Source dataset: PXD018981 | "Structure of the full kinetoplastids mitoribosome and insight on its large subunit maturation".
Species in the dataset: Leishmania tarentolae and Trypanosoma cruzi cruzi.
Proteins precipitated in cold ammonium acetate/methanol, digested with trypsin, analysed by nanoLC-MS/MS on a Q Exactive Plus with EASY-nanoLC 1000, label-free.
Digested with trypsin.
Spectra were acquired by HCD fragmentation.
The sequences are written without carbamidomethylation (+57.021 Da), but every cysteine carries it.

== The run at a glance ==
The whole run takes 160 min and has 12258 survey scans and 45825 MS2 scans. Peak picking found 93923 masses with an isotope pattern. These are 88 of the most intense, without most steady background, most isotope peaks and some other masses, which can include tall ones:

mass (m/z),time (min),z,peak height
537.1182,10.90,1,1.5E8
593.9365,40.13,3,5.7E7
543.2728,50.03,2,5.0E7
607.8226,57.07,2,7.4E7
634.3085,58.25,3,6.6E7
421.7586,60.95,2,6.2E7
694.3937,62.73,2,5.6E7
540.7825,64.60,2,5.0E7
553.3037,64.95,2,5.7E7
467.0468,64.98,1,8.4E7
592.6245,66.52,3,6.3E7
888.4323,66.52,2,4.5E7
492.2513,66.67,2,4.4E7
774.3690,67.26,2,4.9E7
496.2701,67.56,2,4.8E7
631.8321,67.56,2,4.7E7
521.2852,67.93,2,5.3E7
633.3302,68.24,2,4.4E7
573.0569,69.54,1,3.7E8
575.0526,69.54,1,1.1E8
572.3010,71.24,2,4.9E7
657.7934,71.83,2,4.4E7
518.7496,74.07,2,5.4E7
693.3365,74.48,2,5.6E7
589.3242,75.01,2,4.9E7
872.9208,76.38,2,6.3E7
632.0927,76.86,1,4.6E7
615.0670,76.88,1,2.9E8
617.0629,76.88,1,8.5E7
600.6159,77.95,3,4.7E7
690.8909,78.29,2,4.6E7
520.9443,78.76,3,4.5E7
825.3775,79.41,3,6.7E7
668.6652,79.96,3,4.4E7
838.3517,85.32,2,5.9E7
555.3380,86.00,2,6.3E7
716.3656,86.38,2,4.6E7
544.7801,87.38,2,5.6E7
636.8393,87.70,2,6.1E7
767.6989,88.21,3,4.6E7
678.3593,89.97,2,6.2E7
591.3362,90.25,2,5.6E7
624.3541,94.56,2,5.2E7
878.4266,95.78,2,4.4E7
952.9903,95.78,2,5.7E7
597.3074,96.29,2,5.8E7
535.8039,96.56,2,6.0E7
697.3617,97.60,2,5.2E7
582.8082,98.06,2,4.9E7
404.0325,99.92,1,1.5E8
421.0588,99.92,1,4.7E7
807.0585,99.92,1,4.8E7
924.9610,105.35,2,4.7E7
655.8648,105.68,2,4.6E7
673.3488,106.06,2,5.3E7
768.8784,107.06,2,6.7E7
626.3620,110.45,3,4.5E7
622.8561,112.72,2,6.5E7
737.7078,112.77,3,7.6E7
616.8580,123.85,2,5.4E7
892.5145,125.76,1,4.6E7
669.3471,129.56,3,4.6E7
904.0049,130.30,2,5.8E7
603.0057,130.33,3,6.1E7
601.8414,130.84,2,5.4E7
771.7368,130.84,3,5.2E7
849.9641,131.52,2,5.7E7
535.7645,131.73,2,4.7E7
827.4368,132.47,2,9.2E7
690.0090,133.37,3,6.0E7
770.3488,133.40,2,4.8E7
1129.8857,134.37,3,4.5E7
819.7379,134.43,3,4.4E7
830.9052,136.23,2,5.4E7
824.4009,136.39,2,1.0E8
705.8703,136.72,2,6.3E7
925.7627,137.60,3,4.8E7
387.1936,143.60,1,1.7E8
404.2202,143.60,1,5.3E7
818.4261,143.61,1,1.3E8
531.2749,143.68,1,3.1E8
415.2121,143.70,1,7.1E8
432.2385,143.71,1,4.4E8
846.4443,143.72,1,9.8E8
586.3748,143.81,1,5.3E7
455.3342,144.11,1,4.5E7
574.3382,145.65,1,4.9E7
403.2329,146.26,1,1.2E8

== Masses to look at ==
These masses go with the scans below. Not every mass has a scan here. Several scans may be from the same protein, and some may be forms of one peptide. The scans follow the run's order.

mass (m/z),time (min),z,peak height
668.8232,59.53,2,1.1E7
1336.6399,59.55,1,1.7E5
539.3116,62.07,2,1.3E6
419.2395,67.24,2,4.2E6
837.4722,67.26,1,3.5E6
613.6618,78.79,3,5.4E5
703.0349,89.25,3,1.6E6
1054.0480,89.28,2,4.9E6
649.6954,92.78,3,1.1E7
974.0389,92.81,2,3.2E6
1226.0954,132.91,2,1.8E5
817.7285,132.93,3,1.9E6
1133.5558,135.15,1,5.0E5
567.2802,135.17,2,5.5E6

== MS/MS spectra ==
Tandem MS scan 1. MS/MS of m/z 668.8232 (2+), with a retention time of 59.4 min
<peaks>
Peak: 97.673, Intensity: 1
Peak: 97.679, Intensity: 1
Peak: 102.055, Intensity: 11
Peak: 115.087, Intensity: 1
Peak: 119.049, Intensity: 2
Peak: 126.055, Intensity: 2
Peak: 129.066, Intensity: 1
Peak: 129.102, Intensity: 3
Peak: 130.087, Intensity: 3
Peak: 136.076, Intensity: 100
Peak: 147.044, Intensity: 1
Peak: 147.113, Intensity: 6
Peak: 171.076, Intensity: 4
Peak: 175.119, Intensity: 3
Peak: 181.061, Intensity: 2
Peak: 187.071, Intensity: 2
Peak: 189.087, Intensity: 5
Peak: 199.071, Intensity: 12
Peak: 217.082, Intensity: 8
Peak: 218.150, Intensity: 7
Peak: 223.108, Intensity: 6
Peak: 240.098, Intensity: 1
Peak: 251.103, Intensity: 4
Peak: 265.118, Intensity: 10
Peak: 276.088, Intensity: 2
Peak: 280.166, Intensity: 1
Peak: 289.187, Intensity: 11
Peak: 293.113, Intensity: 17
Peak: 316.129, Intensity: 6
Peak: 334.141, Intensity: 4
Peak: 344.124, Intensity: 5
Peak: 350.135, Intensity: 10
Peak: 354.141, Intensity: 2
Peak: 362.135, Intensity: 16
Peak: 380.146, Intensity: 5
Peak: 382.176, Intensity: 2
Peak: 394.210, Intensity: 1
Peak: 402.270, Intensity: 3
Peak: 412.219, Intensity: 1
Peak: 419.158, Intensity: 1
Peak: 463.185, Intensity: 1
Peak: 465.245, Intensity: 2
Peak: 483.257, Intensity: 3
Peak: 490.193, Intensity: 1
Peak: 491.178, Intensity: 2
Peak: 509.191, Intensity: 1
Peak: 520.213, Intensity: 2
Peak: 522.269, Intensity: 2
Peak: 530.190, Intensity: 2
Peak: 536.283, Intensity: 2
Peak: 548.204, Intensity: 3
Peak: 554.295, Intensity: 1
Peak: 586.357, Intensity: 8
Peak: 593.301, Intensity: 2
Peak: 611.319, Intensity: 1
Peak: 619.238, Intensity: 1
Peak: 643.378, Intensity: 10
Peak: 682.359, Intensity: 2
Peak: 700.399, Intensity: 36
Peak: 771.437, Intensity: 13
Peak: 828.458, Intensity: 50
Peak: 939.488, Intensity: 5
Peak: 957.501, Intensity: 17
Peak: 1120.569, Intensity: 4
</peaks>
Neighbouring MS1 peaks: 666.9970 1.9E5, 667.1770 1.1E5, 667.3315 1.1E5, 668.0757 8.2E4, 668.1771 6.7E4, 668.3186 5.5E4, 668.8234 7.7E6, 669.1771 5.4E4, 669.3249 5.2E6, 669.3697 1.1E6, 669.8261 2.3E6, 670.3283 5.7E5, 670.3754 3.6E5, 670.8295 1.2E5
Annotated peaks: 147.113 -> y1 +K | 218.150 -> y2 +A | 289.187 -> y3 +A | 402.270 -> y4 +L | 586.357 -> y6 +PS | 643.378 -> y7 +G | 700.399 -> y8 +G | 771.437 -> y9 +A | 828.458 -> y10 +G | 957.501 -> y11 +E | 1120.569 -> y12 +Y | 217.082 -> b2 +ES | 380.146 -> b3 +Y | 509.191 -> b4 +E | 129.102 -> y1-H2O | 130.087 -> y1-NH3 | 939.488 -> y11-H2O | 199.071 -> b2-H2O | 362.135 -> b3-H2O | 491.178 -> b4-H2O | 548.204 -> b5-H2O | 619.238 -> b6-H2O | 102.055 -> a1 | 189.087 -> a2 | 129.066 -> internal GA | 187.071 -> internal EG | 223.108 -> internal SY-CO | 251.103 -> internal SY | 265.118 -> internal YE-CO | 293.113 -> internal YE | 350.135 -> internal YEG | 136.076 -> Y immonium
Peptide matches: {"ESYEGAGGPSLAAK": "very strong"}
Protein: Uncharacterized protein (LtaPh_1708400, A0A640KF08)

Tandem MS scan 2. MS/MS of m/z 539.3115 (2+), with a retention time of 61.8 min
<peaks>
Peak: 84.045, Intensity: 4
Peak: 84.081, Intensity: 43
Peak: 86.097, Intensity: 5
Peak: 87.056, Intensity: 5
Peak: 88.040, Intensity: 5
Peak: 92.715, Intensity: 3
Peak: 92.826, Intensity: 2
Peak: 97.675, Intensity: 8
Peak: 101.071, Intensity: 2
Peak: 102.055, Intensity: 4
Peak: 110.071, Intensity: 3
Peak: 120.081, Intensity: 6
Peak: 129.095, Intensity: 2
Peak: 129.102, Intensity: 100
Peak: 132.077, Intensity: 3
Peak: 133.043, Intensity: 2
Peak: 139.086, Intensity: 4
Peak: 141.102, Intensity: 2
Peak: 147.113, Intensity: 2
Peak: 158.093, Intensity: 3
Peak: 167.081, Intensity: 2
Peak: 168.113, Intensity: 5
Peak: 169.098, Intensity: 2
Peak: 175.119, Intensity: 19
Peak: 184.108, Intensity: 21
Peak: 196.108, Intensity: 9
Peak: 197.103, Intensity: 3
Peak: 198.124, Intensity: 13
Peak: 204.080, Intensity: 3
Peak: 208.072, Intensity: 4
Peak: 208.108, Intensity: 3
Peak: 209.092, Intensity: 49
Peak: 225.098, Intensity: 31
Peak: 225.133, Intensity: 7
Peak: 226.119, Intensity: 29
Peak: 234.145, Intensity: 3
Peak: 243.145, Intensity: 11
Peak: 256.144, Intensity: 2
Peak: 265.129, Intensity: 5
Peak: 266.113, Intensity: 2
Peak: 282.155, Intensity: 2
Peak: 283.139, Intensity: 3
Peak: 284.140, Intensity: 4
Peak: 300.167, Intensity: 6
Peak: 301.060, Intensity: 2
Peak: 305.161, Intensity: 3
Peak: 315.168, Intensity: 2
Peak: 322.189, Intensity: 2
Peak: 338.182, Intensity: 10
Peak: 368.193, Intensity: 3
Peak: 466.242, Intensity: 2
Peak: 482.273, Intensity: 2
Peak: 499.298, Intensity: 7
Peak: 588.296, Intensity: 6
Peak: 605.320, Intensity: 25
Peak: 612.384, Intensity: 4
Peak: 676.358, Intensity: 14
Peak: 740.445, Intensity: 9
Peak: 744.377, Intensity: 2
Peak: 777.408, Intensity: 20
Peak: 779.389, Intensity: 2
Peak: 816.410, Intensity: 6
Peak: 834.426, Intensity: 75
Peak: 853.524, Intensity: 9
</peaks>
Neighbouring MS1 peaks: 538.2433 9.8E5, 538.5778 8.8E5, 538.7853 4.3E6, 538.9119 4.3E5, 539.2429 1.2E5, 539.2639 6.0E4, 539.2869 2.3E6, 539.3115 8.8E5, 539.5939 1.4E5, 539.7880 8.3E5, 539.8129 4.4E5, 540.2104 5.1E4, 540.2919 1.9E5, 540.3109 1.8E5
Annotated peaks: 175.119 -> y1 +R | 499.298 -> y4 +PIN | 612.384 -> y5 +L | 740.445 -> y6 +Q | 853.524 -> y7 +I | 225.098 -> b2 +SH | 338.182 -> b3 +I | 466.242 -> b4 +Q | 158.093 -> y1-NH3 | 482.273 -> y4-NH3 | 197.103 -> a2 | 84.045 -> Q-NH3 immonium | 86.097 -> L/I immonium | 87.056 -> N immonium | 101.071 -> Q immonium | 110.071 -> H immonium
Peptide matches: {"SHIQLPINR": "very strong"}
Protein: Uncharacterized protein (LtaPh_1708400, A0A640KF08)
Further peaks fit a co-eluting peptide: NKGTAPWFR (2+, m/z 538.79): 243.145 -> b2 | 300.167 -> b3 | 322.189 -> y2 | 605.320 -> y4 | 676.358 -> y5 | 777.408 -> y6 | 834.426 -> y7

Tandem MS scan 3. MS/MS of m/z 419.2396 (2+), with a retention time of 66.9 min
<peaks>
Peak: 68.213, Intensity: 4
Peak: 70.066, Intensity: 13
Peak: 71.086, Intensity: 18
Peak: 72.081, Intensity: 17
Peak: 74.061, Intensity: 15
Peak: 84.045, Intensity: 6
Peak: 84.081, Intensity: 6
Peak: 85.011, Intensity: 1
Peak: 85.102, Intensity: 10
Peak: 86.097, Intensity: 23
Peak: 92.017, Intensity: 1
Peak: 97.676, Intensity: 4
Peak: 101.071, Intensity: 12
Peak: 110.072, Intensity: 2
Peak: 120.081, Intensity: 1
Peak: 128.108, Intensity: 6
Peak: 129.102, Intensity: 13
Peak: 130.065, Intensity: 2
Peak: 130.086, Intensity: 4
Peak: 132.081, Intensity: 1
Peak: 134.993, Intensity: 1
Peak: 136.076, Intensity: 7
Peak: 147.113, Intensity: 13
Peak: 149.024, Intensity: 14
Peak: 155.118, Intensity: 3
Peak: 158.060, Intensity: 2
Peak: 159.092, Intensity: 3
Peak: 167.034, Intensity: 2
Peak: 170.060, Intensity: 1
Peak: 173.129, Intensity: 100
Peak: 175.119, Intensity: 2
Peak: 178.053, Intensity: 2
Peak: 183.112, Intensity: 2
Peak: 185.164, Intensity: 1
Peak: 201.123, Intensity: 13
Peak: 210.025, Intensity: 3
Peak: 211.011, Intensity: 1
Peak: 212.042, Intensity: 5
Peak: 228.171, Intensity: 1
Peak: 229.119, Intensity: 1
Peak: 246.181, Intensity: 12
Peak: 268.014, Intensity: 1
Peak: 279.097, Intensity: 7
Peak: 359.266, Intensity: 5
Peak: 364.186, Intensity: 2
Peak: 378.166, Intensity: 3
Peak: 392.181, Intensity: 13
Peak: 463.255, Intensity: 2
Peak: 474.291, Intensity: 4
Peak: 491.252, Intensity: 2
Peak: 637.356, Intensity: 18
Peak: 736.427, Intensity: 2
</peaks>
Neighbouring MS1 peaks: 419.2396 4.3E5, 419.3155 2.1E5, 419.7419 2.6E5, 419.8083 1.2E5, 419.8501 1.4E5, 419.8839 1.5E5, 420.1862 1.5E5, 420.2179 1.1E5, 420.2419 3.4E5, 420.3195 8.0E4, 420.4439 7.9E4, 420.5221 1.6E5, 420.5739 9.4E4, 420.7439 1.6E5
Annotated peaks: 147.113 -> y1 +K | 246.181 -> y2 +V | 359.266 -> y3 +I | 474.291 -> y4 +D | 637.356 -> y5 +Y | 736.427 -> y6 +V | 201.123 -> b2 +TV | 364.186 -> b3 +Y | 129.102 -> y1-H2O | 130.086 -> y1-NH3 | 228.171 -> y2-H2O | 183.112 -> b2-H2O | 74.061 -> a1 | 173.129 -> a2 | 229.119 -> internal DI | 279.097 -> internal YD | 378.166 -> internal VYD | 392.181 -> internal YDI | 491.252 -> internal VYDI | 72.081 -> V immonium | 84.081 -> K-NH3 immonium | 86.097 -> L/I immonium | 136.076 -> Y immonium
Peptide matches: {"TVYDIVK": "very strong"}
Protein: Uncharacterized protein (LtaPh_1708400, A0A640KF08)

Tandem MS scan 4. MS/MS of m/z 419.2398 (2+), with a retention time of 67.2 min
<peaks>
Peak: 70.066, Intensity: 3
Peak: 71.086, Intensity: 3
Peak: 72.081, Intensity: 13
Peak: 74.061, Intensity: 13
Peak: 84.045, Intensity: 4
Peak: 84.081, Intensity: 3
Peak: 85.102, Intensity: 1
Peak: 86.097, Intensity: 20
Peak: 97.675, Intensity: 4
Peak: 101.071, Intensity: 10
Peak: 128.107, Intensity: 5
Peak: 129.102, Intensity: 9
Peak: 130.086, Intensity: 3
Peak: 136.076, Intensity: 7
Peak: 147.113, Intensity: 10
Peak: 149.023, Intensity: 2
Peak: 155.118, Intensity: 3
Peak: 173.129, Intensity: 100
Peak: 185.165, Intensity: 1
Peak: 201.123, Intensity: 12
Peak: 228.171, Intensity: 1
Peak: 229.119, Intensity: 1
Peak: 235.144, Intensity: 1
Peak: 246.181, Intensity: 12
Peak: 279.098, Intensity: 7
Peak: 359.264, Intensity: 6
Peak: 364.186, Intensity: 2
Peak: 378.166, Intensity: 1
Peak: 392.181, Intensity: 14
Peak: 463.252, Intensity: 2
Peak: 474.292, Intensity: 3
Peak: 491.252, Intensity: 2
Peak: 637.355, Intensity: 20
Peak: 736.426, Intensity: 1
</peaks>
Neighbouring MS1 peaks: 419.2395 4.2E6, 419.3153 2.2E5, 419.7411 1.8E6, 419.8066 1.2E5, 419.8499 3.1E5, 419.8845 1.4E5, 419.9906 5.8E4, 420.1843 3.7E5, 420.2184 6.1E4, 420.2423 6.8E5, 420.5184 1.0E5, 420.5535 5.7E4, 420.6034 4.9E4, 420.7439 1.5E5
The same precursor as scan 3 and at about the same time. Shared peaks include scan 3's b2, b3, y1, y2, y3, y4, y5 and y6.
Annotated peaks: 147.113 -> y1 +K | 246.181 -> y2 +V | 359.264 -> y3 +I | 474.292 -> y4 +D | 637.355 -> y5 +Y | 736.426 -> y6 +V | 201.123 -> b2 +TV | 364.186 -> b3 +Y | 129.102 -> y1-H2O | 130.086 -> y1-NH3 | 228.171 -> y2-H2O | 74.061 -> a1 | 173.129 -> a2 | 229.119 -> internal DI | 279.098 -> internal YD | 378.166 -> internal VYD | 392.181 -> internal YDI | 491.252 -> internal VYDI | 72.081 -> V immonium | 84.081 -> K-NH3 immonium | 86.097 -> L/I immonium | 136.076 -> Y immonium
Peptide matches: {"TVYDIVK": "very strong"}
Protein: Uncharacterized protein (LtaPh_1708400, A0A640KF08)

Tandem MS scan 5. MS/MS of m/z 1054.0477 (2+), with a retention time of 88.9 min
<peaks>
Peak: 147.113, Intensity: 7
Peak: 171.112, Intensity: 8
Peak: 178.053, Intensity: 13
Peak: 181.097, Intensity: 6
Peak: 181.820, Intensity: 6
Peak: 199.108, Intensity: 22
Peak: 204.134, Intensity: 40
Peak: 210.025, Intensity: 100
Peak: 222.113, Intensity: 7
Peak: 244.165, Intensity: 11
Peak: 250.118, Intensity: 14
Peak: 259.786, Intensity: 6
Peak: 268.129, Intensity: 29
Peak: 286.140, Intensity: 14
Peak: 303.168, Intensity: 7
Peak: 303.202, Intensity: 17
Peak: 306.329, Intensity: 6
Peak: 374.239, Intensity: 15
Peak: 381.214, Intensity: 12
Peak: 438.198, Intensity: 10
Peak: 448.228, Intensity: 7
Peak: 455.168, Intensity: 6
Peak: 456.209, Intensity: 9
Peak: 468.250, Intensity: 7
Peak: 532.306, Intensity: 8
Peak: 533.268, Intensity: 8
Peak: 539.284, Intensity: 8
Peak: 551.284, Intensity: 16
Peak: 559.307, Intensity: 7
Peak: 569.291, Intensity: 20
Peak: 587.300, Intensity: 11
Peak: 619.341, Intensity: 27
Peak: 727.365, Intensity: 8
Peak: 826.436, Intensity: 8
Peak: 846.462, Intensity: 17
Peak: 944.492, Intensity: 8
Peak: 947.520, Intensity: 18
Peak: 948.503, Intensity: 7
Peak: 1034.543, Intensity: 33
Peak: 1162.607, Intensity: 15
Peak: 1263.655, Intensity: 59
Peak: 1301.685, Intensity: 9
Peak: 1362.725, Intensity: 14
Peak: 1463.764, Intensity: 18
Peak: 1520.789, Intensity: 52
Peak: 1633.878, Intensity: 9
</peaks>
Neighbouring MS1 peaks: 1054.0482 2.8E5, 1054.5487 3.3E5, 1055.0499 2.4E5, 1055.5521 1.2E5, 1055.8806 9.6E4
Annotated peaks: 147.113 -> y1 +K | 204.134 -> y2 +G | 303.202 -> y3 +V | 374.239 -> y4 +A | 532.306 -> y6 +GT | 619.341 -> y7 +S | 846.462 -> y10 +GGI | 947.520 -> y11 +T | 1034.543 -> y12 +S | 1162.607 -> y13 +Q | 1263.655 -> y14 +T | 1362.725 -> y15 +V | 1463.764 -> y16 +T | 1520.789 -> y17 +G | 1633.878 -> y18 +L | 286.140 -> b3 +TSP | 587.300 -> b6 +TSL | 268.129 -> b3-H2O | 456.209 -> b5-H2O | 569.291 -> b6-H2O | 727.365 -> b8-H2O | 826.436 -> b9-H2O | 559.307 -> a6 | 171.112 -> internal LG | 181.097 -> internal PT-H2O | 199.108 -> internal PT
Peptide matches: {"TSPTSLGTVTQSTGGISGTAVGK": "strong"}
Protein: Uncharacterized protein (LtaPh_1708400, A0A640KF08)

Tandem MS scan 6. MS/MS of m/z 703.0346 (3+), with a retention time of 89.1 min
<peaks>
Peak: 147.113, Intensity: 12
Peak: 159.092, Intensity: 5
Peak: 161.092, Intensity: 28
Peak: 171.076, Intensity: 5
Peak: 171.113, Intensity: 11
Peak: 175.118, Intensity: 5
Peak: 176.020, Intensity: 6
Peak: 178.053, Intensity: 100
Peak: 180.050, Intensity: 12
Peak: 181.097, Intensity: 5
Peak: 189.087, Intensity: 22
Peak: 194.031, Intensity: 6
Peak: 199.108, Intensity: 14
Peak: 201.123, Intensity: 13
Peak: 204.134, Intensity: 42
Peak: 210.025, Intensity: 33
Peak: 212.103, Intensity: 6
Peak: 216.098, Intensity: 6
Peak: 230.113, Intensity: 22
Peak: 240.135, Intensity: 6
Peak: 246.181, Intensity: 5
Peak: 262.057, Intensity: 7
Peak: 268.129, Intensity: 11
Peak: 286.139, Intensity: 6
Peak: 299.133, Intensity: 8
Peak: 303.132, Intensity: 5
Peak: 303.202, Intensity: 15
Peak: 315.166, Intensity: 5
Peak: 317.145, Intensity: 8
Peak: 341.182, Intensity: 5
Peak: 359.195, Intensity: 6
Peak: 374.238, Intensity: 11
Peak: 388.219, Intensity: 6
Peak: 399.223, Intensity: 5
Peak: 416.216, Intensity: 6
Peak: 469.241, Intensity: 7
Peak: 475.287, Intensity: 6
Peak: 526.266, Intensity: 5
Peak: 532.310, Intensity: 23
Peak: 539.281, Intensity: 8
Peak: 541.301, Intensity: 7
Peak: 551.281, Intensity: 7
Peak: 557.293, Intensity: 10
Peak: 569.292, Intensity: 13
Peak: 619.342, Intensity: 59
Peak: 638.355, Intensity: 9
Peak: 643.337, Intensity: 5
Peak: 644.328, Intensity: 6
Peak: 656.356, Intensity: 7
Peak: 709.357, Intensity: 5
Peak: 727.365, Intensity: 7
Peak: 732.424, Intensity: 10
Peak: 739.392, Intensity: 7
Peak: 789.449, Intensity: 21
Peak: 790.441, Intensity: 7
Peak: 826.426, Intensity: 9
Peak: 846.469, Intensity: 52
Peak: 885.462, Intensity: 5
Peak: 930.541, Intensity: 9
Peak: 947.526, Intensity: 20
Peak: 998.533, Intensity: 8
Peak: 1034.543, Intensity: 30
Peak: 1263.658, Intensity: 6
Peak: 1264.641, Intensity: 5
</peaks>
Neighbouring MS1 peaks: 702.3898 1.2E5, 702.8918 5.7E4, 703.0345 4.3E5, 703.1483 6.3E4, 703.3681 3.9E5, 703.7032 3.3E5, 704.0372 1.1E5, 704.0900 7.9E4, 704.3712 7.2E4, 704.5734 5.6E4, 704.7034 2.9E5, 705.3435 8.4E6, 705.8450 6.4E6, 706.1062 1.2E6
The same neutral mass as scan 5, at another charge and at about the same time. Shared peaks include that scan's y3, y4, y6, y7, y10, y11, y12 and y14.
Annotated peaks: 147.113 -> y1 +K | 204.134 -> y2 +G | 303.202 -> y3 +V | 374.238 -> y4 +A | 475.287 -> y5 +T | 532.310 -> y6 +G | 619.342 -> y7 +S | 732.424 -> y8 +I | 789.449 -> y9 +G | 846.469 -> y10 +G | 947.526 -> y11 +T | 1034.543 -> y12 +S | 1263.658 -> y14 +TQ | 189.087 -> b2 +TS | 286.139 -> b3 +P | 644.328 -> b7 | 171.076 -> b2-H2O | 268.129 -> b3-H2O | 569.292 -> b6-H2O | 727.365 -> b8-H2O | 826.426 -> b9-H2O | 161.092 -> a2 | 171.113 -> internal LG | 181.097 -> internal PT-H2O | 199.108 -> internal PT | 201.123 -> internal SL | 212.103 -> internal TQ-H2O | 216.098 -> internal QS | 230.113 -> internal TQ | 299.133 -> internal TQS-H2O | 303.132 -> internal STGG | 315.166 -> internal GGIS | 317.145 -> internal TQS | 359.195 -> internal TSLG | 399.223 -> internal PTSL | 416.216 -> internal VTQS | 557.293 -> internal PTSLGT
Peptide matches: {"TSPTSLGTVTQSTGGISGTAVGK": "very strong"}
Protein: Uncharacterized protein (LtaPh_1708400, A0A640KF08)

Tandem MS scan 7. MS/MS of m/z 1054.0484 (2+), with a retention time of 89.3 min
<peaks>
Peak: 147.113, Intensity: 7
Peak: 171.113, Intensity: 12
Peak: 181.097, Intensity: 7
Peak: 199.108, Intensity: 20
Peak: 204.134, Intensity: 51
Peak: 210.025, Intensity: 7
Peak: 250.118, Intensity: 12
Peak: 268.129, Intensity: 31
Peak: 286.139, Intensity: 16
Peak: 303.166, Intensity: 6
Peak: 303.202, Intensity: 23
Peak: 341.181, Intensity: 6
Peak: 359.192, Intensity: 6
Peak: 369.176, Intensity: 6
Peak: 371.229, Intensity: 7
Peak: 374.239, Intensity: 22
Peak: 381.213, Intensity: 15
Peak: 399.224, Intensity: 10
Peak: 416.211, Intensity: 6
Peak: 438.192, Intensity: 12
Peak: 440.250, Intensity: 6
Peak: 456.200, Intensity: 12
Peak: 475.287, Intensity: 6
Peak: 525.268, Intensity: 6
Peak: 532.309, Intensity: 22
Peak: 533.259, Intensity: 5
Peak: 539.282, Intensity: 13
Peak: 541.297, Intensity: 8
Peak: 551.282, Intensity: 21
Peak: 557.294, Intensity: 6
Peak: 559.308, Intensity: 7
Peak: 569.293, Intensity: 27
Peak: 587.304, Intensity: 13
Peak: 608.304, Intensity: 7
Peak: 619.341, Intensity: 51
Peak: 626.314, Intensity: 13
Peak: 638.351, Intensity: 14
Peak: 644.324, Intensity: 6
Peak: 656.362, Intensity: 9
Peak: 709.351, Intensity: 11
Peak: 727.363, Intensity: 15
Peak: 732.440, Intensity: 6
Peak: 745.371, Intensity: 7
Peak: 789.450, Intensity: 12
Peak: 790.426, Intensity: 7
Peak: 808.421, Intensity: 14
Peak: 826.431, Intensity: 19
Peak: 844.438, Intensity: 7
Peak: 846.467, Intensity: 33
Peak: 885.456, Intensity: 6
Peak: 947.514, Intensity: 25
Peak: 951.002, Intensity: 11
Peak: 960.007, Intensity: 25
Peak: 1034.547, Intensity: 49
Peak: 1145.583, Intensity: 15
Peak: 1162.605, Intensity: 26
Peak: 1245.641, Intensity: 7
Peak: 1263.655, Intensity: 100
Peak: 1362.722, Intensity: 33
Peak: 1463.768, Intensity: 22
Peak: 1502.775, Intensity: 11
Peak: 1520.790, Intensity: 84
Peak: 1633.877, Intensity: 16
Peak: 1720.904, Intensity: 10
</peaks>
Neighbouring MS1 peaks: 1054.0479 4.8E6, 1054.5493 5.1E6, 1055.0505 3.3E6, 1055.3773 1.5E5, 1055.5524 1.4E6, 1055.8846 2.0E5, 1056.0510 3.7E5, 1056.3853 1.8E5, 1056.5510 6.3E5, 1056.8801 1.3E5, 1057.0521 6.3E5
The same neutral mass as scan 6, at another charge and at about the same time. Recurring here: scan 6's y5, y6, y7, y9, y10, y11, y12 and y14.
Annotated peaks: 147.113 -> y1 +K | 204.134 -> y2 +G | 303.202 -> y3 +V | 374.239 -> y4 +A | 475.287 -> y5 +T | 532.309 -> y6 +G | 619.341 -> y7 +S | 789.450 -> y9 +GI | 846.467 -> y10 +G | 947.514 -> y11 +T | 1034.547 -> y12 +S | 1162.605 -> y13 +Q | 1263.655 -> y14 +T | 1362.722 -> y15 +V | 1463.768 -> y16 +T | 1520.790 -> y17 +G | 1633.877 -> y18 +L | 1720.904 -> y19 +S | 960.007 -> y21++ +PT | 286.139 -> b3 +TSP | 587.304 -> b6 +TSL | 644.324 -> b7 +G | 745.371 -> b8 +T | 844.438 -> b9 +V | 1145.583 -> y13-NH3 | 1245.641 -> y14-H2O | 1502.775 -> y17-H2O | 951.002 -> y21-H2O++ | 268.129 -> b3-H2O | 369.176 -> b4-H2O | 569.293 -> b6-H2O | 626.314 -> b7-H2O | 727.363 -> b8-H2O | 826.431 -> b9-H2O | 559.308 -> a6 | 171.113 -> internal LG | 181.097 -> internal PT-H2O | 199.108 -> internal PT | 359.192 -> internal TSLG | 371.229 -> internal LGTV | 399.224 -> internal PTSL | 416.211 -> internal VTQS | 557.294 -> internal PTSLGT
Peptide matches: {"TSPTSLGTVTQSTGGISGTAVGK": "very strong"}
Protein: Uncharacterized protein (LtaPh_1708400, A0A640KF08)

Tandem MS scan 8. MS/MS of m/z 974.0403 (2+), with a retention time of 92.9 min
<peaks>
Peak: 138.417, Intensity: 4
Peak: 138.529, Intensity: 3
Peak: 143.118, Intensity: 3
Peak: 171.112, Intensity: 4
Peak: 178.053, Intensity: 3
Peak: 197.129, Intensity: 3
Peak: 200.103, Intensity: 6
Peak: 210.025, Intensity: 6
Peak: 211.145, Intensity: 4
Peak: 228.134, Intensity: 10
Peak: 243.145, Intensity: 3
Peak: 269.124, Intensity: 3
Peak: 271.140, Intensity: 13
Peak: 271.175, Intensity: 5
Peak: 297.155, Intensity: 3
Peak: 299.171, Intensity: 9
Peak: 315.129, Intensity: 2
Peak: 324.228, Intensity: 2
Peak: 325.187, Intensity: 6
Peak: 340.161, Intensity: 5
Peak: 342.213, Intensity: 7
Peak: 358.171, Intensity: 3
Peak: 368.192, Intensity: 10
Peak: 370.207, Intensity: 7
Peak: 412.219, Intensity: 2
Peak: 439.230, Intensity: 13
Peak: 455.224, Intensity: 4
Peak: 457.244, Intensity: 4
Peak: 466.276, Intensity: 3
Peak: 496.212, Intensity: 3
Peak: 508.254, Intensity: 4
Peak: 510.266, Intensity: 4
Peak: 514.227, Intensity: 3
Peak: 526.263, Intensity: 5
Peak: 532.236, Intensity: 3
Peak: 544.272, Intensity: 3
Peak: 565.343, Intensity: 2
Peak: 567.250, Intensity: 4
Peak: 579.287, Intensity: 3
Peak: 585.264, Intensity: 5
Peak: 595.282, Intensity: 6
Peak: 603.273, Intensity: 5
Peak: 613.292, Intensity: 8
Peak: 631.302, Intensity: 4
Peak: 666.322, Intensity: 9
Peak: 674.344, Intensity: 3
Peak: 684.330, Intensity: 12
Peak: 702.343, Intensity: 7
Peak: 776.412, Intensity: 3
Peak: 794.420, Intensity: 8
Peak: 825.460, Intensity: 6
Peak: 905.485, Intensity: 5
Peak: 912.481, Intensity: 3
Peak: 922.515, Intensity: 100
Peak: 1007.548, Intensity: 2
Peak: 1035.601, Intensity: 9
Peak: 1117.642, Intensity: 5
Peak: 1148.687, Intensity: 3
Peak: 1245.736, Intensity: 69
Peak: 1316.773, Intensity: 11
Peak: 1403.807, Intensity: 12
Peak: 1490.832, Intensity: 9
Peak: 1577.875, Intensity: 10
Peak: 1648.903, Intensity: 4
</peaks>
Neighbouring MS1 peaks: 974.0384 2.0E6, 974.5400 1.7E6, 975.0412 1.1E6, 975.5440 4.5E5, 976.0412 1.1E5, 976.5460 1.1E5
Annotated peaks: 466.276 -> y3 +YRK | 565.343 -> y4 +V | 825.460 -> y6 +PY | 922.515 -> y7 +P | 1035.601 -> y8 +I | 1148.687 -> y9 +I | 1245.736 -> y10 +P | 1316.773 -> y11 +A | 1403.807 -> y12 +S | 1490.832 -> y13 +S | 1577.875 -> y14 +S | 1648.903 -> y15 +A | 171.112 -> b2 +VA | 228.134 -> b3 +G | 299.171 -> b4 +A | 370.207 -> b5 +A | 457.244 -> b6 +S | 544.272 -> b7 +S | 631.302 -> b8 +S | 702.343 -> b9 +A | 912.481 -> b11 +PI | 905.485 -> y7-NH3 | 439.230 -> b6-H2O | 526.263 -> b7-H2O | 613.292 -> b8-H2O | 684.330 -> b9-H2O | 1007.548 -> b12-H2O | 143.118 -> a2 | 271.175 -> a4 | 342.213 -> a5 | 674.344 -> a9 | 200.103 -> internal AGA | 211.145 -> internal PI | 271.140 -> internal AGAA | 324.228 -> internal PII | 776.412 -> internal PPYVYR
Peptide matches: {"VAGAASSSAPIIPPYVYRK": "very strong"}
Protein: Uncharacterized protein (LtaPh_1708400, A0A640KF08)

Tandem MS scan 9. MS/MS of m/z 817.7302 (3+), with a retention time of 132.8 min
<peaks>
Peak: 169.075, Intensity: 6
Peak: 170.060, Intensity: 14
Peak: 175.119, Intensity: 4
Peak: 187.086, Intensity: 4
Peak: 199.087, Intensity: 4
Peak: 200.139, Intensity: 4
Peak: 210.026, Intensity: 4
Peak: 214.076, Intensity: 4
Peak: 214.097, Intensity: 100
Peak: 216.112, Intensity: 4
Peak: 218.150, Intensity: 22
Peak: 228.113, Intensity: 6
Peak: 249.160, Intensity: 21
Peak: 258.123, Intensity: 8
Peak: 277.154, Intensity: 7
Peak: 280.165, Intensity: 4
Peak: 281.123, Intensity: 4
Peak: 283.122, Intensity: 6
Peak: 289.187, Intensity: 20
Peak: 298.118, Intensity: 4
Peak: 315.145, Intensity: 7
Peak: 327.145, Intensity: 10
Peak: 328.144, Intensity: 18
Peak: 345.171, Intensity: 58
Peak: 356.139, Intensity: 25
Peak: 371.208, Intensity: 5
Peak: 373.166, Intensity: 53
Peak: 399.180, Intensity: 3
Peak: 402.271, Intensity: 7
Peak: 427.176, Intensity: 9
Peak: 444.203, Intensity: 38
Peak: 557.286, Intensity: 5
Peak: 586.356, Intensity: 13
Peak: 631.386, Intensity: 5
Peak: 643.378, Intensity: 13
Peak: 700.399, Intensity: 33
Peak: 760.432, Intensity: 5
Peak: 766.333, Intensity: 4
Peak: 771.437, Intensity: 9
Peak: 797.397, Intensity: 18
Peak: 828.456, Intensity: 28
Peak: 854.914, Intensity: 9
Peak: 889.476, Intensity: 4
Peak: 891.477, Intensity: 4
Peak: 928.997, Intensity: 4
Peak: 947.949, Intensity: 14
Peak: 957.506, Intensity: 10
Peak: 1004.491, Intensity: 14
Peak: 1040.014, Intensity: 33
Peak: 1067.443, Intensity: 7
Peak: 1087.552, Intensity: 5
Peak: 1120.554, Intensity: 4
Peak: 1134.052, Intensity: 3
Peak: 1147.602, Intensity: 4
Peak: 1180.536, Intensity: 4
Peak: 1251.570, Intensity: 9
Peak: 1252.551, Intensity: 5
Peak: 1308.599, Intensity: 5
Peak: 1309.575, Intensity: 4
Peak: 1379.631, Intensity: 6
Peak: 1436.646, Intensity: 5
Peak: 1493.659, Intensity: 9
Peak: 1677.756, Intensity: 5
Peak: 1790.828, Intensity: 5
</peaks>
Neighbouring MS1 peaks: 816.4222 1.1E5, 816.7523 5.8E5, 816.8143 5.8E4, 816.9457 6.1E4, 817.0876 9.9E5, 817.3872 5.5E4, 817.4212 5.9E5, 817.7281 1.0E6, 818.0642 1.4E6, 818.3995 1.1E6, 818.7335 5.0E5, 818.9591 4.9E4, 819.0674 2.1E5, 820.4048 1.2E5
Compared with scan 1, the neutral mass is about 1114.54 Da heavier. The peaks in common include that scan's y4, y6, y7, y8, y9, y10, y11 and y12.
Annotated peaks: 218.150 -> y2 +AK | 289.187 -> y3 +A | 402.271 -> y4 +L | 586.356 -> y6 +PS | 643.378 -> y7 +G | 700.399 -> y8 +G | 771.437 -> y9 +A | 828.456 -> y10 +G | 957.506 -> y11 +E | 1120.554 -> y12 +Y | 797.397 -> y16++ | 854.914 -> y17++ +D | 947.949 -> y18++ +W | 1004.491 -> y19++ +L | 1040.014 -> y20++ +A | 373.166 -> b2 +WW | 444.203 -> b3 +A | 557.286 -> b4 +L | 200.139 -> y2-H2O | 345.171 -> a2 | 258.123 -> internal WA | 371.208 -> internal WAL
Peptide matches: {"WWALWDTRESYEGAGGPSLAAK": "very strong"}
Protein: Uncharacterized protein (LtaPh_1708400, A0A640KF08)

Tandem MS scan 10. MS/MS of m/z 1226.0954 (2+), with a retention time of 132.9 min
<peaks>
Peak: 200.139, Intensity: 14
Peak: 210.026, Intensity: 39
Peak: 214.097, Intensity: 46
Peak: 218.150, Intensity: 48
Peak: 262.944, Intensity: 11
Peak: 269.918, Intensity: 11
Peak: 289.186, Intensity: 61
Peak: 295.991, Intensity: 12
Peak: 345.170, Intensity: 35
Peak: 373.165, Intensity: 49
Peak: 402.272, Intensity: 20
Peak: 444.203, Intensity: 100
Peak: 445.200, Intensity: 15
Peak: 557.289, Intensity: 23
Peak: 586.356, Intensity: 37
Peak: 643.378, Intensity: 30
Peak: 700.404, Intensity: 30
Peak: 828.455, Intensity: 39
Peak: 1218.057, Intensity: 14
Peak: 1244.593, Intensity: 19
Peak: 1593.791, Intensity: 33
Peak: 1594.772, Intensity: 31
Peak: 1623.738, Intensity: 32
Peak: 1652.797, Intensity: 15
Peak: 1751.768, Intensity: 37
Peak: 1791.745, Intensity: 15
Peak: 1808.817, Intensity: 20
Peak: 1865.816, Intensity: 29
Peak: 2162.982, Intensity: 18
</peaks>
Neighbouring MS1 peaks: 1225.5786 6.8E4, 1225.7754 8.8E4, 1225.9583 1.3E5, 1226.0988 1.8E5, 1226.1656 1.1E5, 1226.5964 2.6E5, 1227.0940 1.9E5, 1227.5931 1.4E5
The same neutral mass as scan 9, at another charge and at about the same time. Recurring here: that scan's b4, y2, y3, y4, y6, y7, y8 and y10.
Annotated peaks: 218.150 -> y2 +AK | 289.186 -> y3 +A | 402.272 -> y4 +L | 586.356 -> y6 +PS | 643.378 -> y7 +G | 700.404 -> y8 +G | 828.455 -> y10 +GA | 1593.791 -> y16 | 373.165 -> b2 +WW | 444.203 -> b3 +A | 557.289 -> b4 +L | 1244.593 -> b9 | 1623.738 -> b12 +SYE | 1751.768 -> b14 +GA | 1808.817 -> b15 +G | 1865.816 -> b16 +G | 2162.982 -> b19 +PSL | 200.139 -> y2-H2O | 1791.745 -> b15-NH3 | 345.170 -> a2
Peptide matches: {"WWALWDTRESYEGAGGPSLAAK": "very strong"}
Protein: Uncharacterized protein (LtaPh_1708400, A0A640KF08)

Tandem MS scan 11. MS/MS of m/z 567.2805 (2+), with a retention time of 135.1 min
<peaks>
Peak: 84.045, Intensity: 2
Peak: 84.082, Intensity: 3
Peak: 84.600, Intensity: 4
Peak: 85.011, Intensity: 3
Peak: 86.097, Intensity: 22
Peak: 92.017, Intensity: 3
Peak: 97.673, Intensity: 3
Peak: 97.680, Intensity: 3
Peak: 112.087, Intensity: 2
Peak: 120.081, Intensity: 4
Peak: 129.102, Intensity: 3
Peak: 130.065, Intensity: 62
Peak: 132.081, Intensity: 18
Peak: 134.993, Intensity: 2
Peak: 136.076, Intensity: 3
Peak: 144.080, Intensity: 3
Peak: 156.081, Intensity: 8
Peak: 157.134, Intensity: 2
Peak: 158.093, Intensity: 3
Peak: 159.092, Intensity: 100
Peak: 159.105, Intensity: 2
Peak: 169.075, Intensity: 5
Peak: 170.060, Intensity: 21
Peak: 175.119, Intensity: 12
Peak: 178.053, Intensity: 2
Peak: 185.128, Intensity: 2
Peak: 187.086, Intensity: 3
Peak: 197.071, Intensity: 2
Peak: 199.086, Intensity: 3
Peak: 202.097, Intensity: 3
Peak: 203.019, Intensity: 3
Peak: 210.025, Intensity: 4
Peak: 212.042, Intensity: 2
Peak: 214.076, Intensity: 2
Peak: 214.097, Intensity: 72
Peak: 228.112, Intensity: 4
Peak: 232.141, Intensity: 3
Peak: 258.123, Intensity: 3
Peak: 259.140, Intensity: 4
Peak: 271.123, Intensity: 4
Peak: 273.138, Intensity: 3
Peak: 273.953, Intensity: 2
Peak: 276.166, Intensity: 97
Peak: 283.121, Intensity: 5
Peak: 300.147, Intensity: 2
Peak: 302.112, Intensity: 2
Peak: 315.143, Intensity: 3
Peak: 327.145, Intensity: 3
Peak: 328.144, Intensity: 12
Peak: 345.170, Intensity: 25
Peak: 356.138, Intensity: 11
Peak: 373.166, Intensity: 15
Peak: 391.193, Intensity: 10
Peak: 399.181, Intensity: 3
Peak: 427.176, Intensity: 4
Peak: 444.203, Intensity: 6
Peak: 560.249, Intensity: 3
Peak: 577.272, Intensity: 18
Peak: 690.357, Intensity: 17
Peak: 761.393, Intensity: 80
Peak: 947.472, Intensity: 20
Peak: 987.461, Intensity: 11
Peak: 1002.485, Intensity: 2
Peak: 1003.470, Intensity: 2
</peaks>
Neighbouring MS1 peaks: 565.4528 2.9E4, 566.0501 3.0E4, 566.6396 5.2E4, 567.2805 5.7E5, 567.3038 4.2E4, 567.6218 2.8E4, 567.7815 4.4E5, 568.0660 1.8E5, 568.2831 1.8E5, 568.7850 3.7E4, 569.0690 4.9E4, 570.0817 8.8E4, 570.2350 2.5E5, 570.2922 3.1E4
Against scan 10, this peptide measures about 1317.63 Da lighter. The peaks in common include that scan's b2 and b3. Shifted by that mass: that scan's y16 to 276.166 (y2 here).
Annotated peaks: 175.119 -> y1 +R | 276.166 -> y2 +T | 391.193 -> y3 +D | 577.272 -> y4 +W | 690.357 -> y5 +L | 761.393 -> y6 +A | 947.472 -> y7 +W | 373.166 -> b2 +WW | 444.203 -> b3 +A | 158.093 -> y1-NH3 | 259.140 -> y2-NH3 | 560.249 -> y4-NH3 | 345.170 -> a2 | 157.134 -> internal AL-CO | 185.128 -> internal AL | 258.123 -> internal WA | 302.112 -> internal WD | 86.097 -> L/I immonium | 112.087 -> R-NH3 immonium | 159.092 -> W immonium
Peptide matches: {"WWALWDTR": "very strong"}
Protein: Uncharacterized protein (LtaPh_1708400, A0A640KF08)

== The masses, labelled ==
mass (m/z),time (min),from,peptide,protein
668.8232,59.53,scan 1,ESYEGAGGPSLAAK,Uncharacterized protein (A0A640KF08)
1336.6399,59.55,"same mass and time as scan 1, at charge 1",ESYEGAGGPSLAAK,Uncharacterized protein (A0A640KF08)
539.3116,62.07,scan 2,SHIQLPINR,Uncharacterized protein (A0A640KF08)
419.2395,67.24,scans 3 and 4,TVYDIVK,Uncharacterized protein (A0A640KF08)
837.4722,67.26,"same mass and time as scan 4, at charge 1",TVYDIVK,Uncharacterized protein (A0A640KF08)
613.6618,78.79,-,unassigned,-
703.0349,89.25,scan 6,TSPTSLGTVTQSTGGISGTAVGK,Uncharacterized protein (A0A640KF08)
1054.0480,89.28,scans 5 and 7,TSPTSLGTVTQSTGGISGTAVGK,Uncharacterized protein (A0A640KF08)
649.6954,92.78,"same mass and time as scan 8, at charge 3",VAGAASSSAPIIPPYVYRK,Uncharacterized protein (A0A640KF08)
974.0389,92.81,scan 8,VAGAASSSAPIIPPYVYRK,Uncharacterized protein (A0A640KF08)
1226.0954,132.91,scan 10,WWALWDTRESYEGAGGPSLAAK,Uncharacterized protein (A0A640KF08)
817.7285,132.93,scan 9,WWALWDTRESYEGAGGPSLAAK,Uncharacterized protein (A0A640KF08)
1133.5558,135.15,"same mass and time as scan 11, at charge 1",WWALWDTR,Uncharacterized protein (A0A640KF08)
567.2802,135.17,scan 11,WWALWDTR,Uncharacterized protein (A0A640KF08)

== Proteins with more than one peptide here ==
- Scans 1, 2, 3, 4, 5, 6, 7, 8, 9, 10 and 11: 7 peptides of Uncharacterized protein (LtaPh_1708400, A0A640KF08). These scans cover residues 13-28, 66-88 and 98-138 of its 807 residues.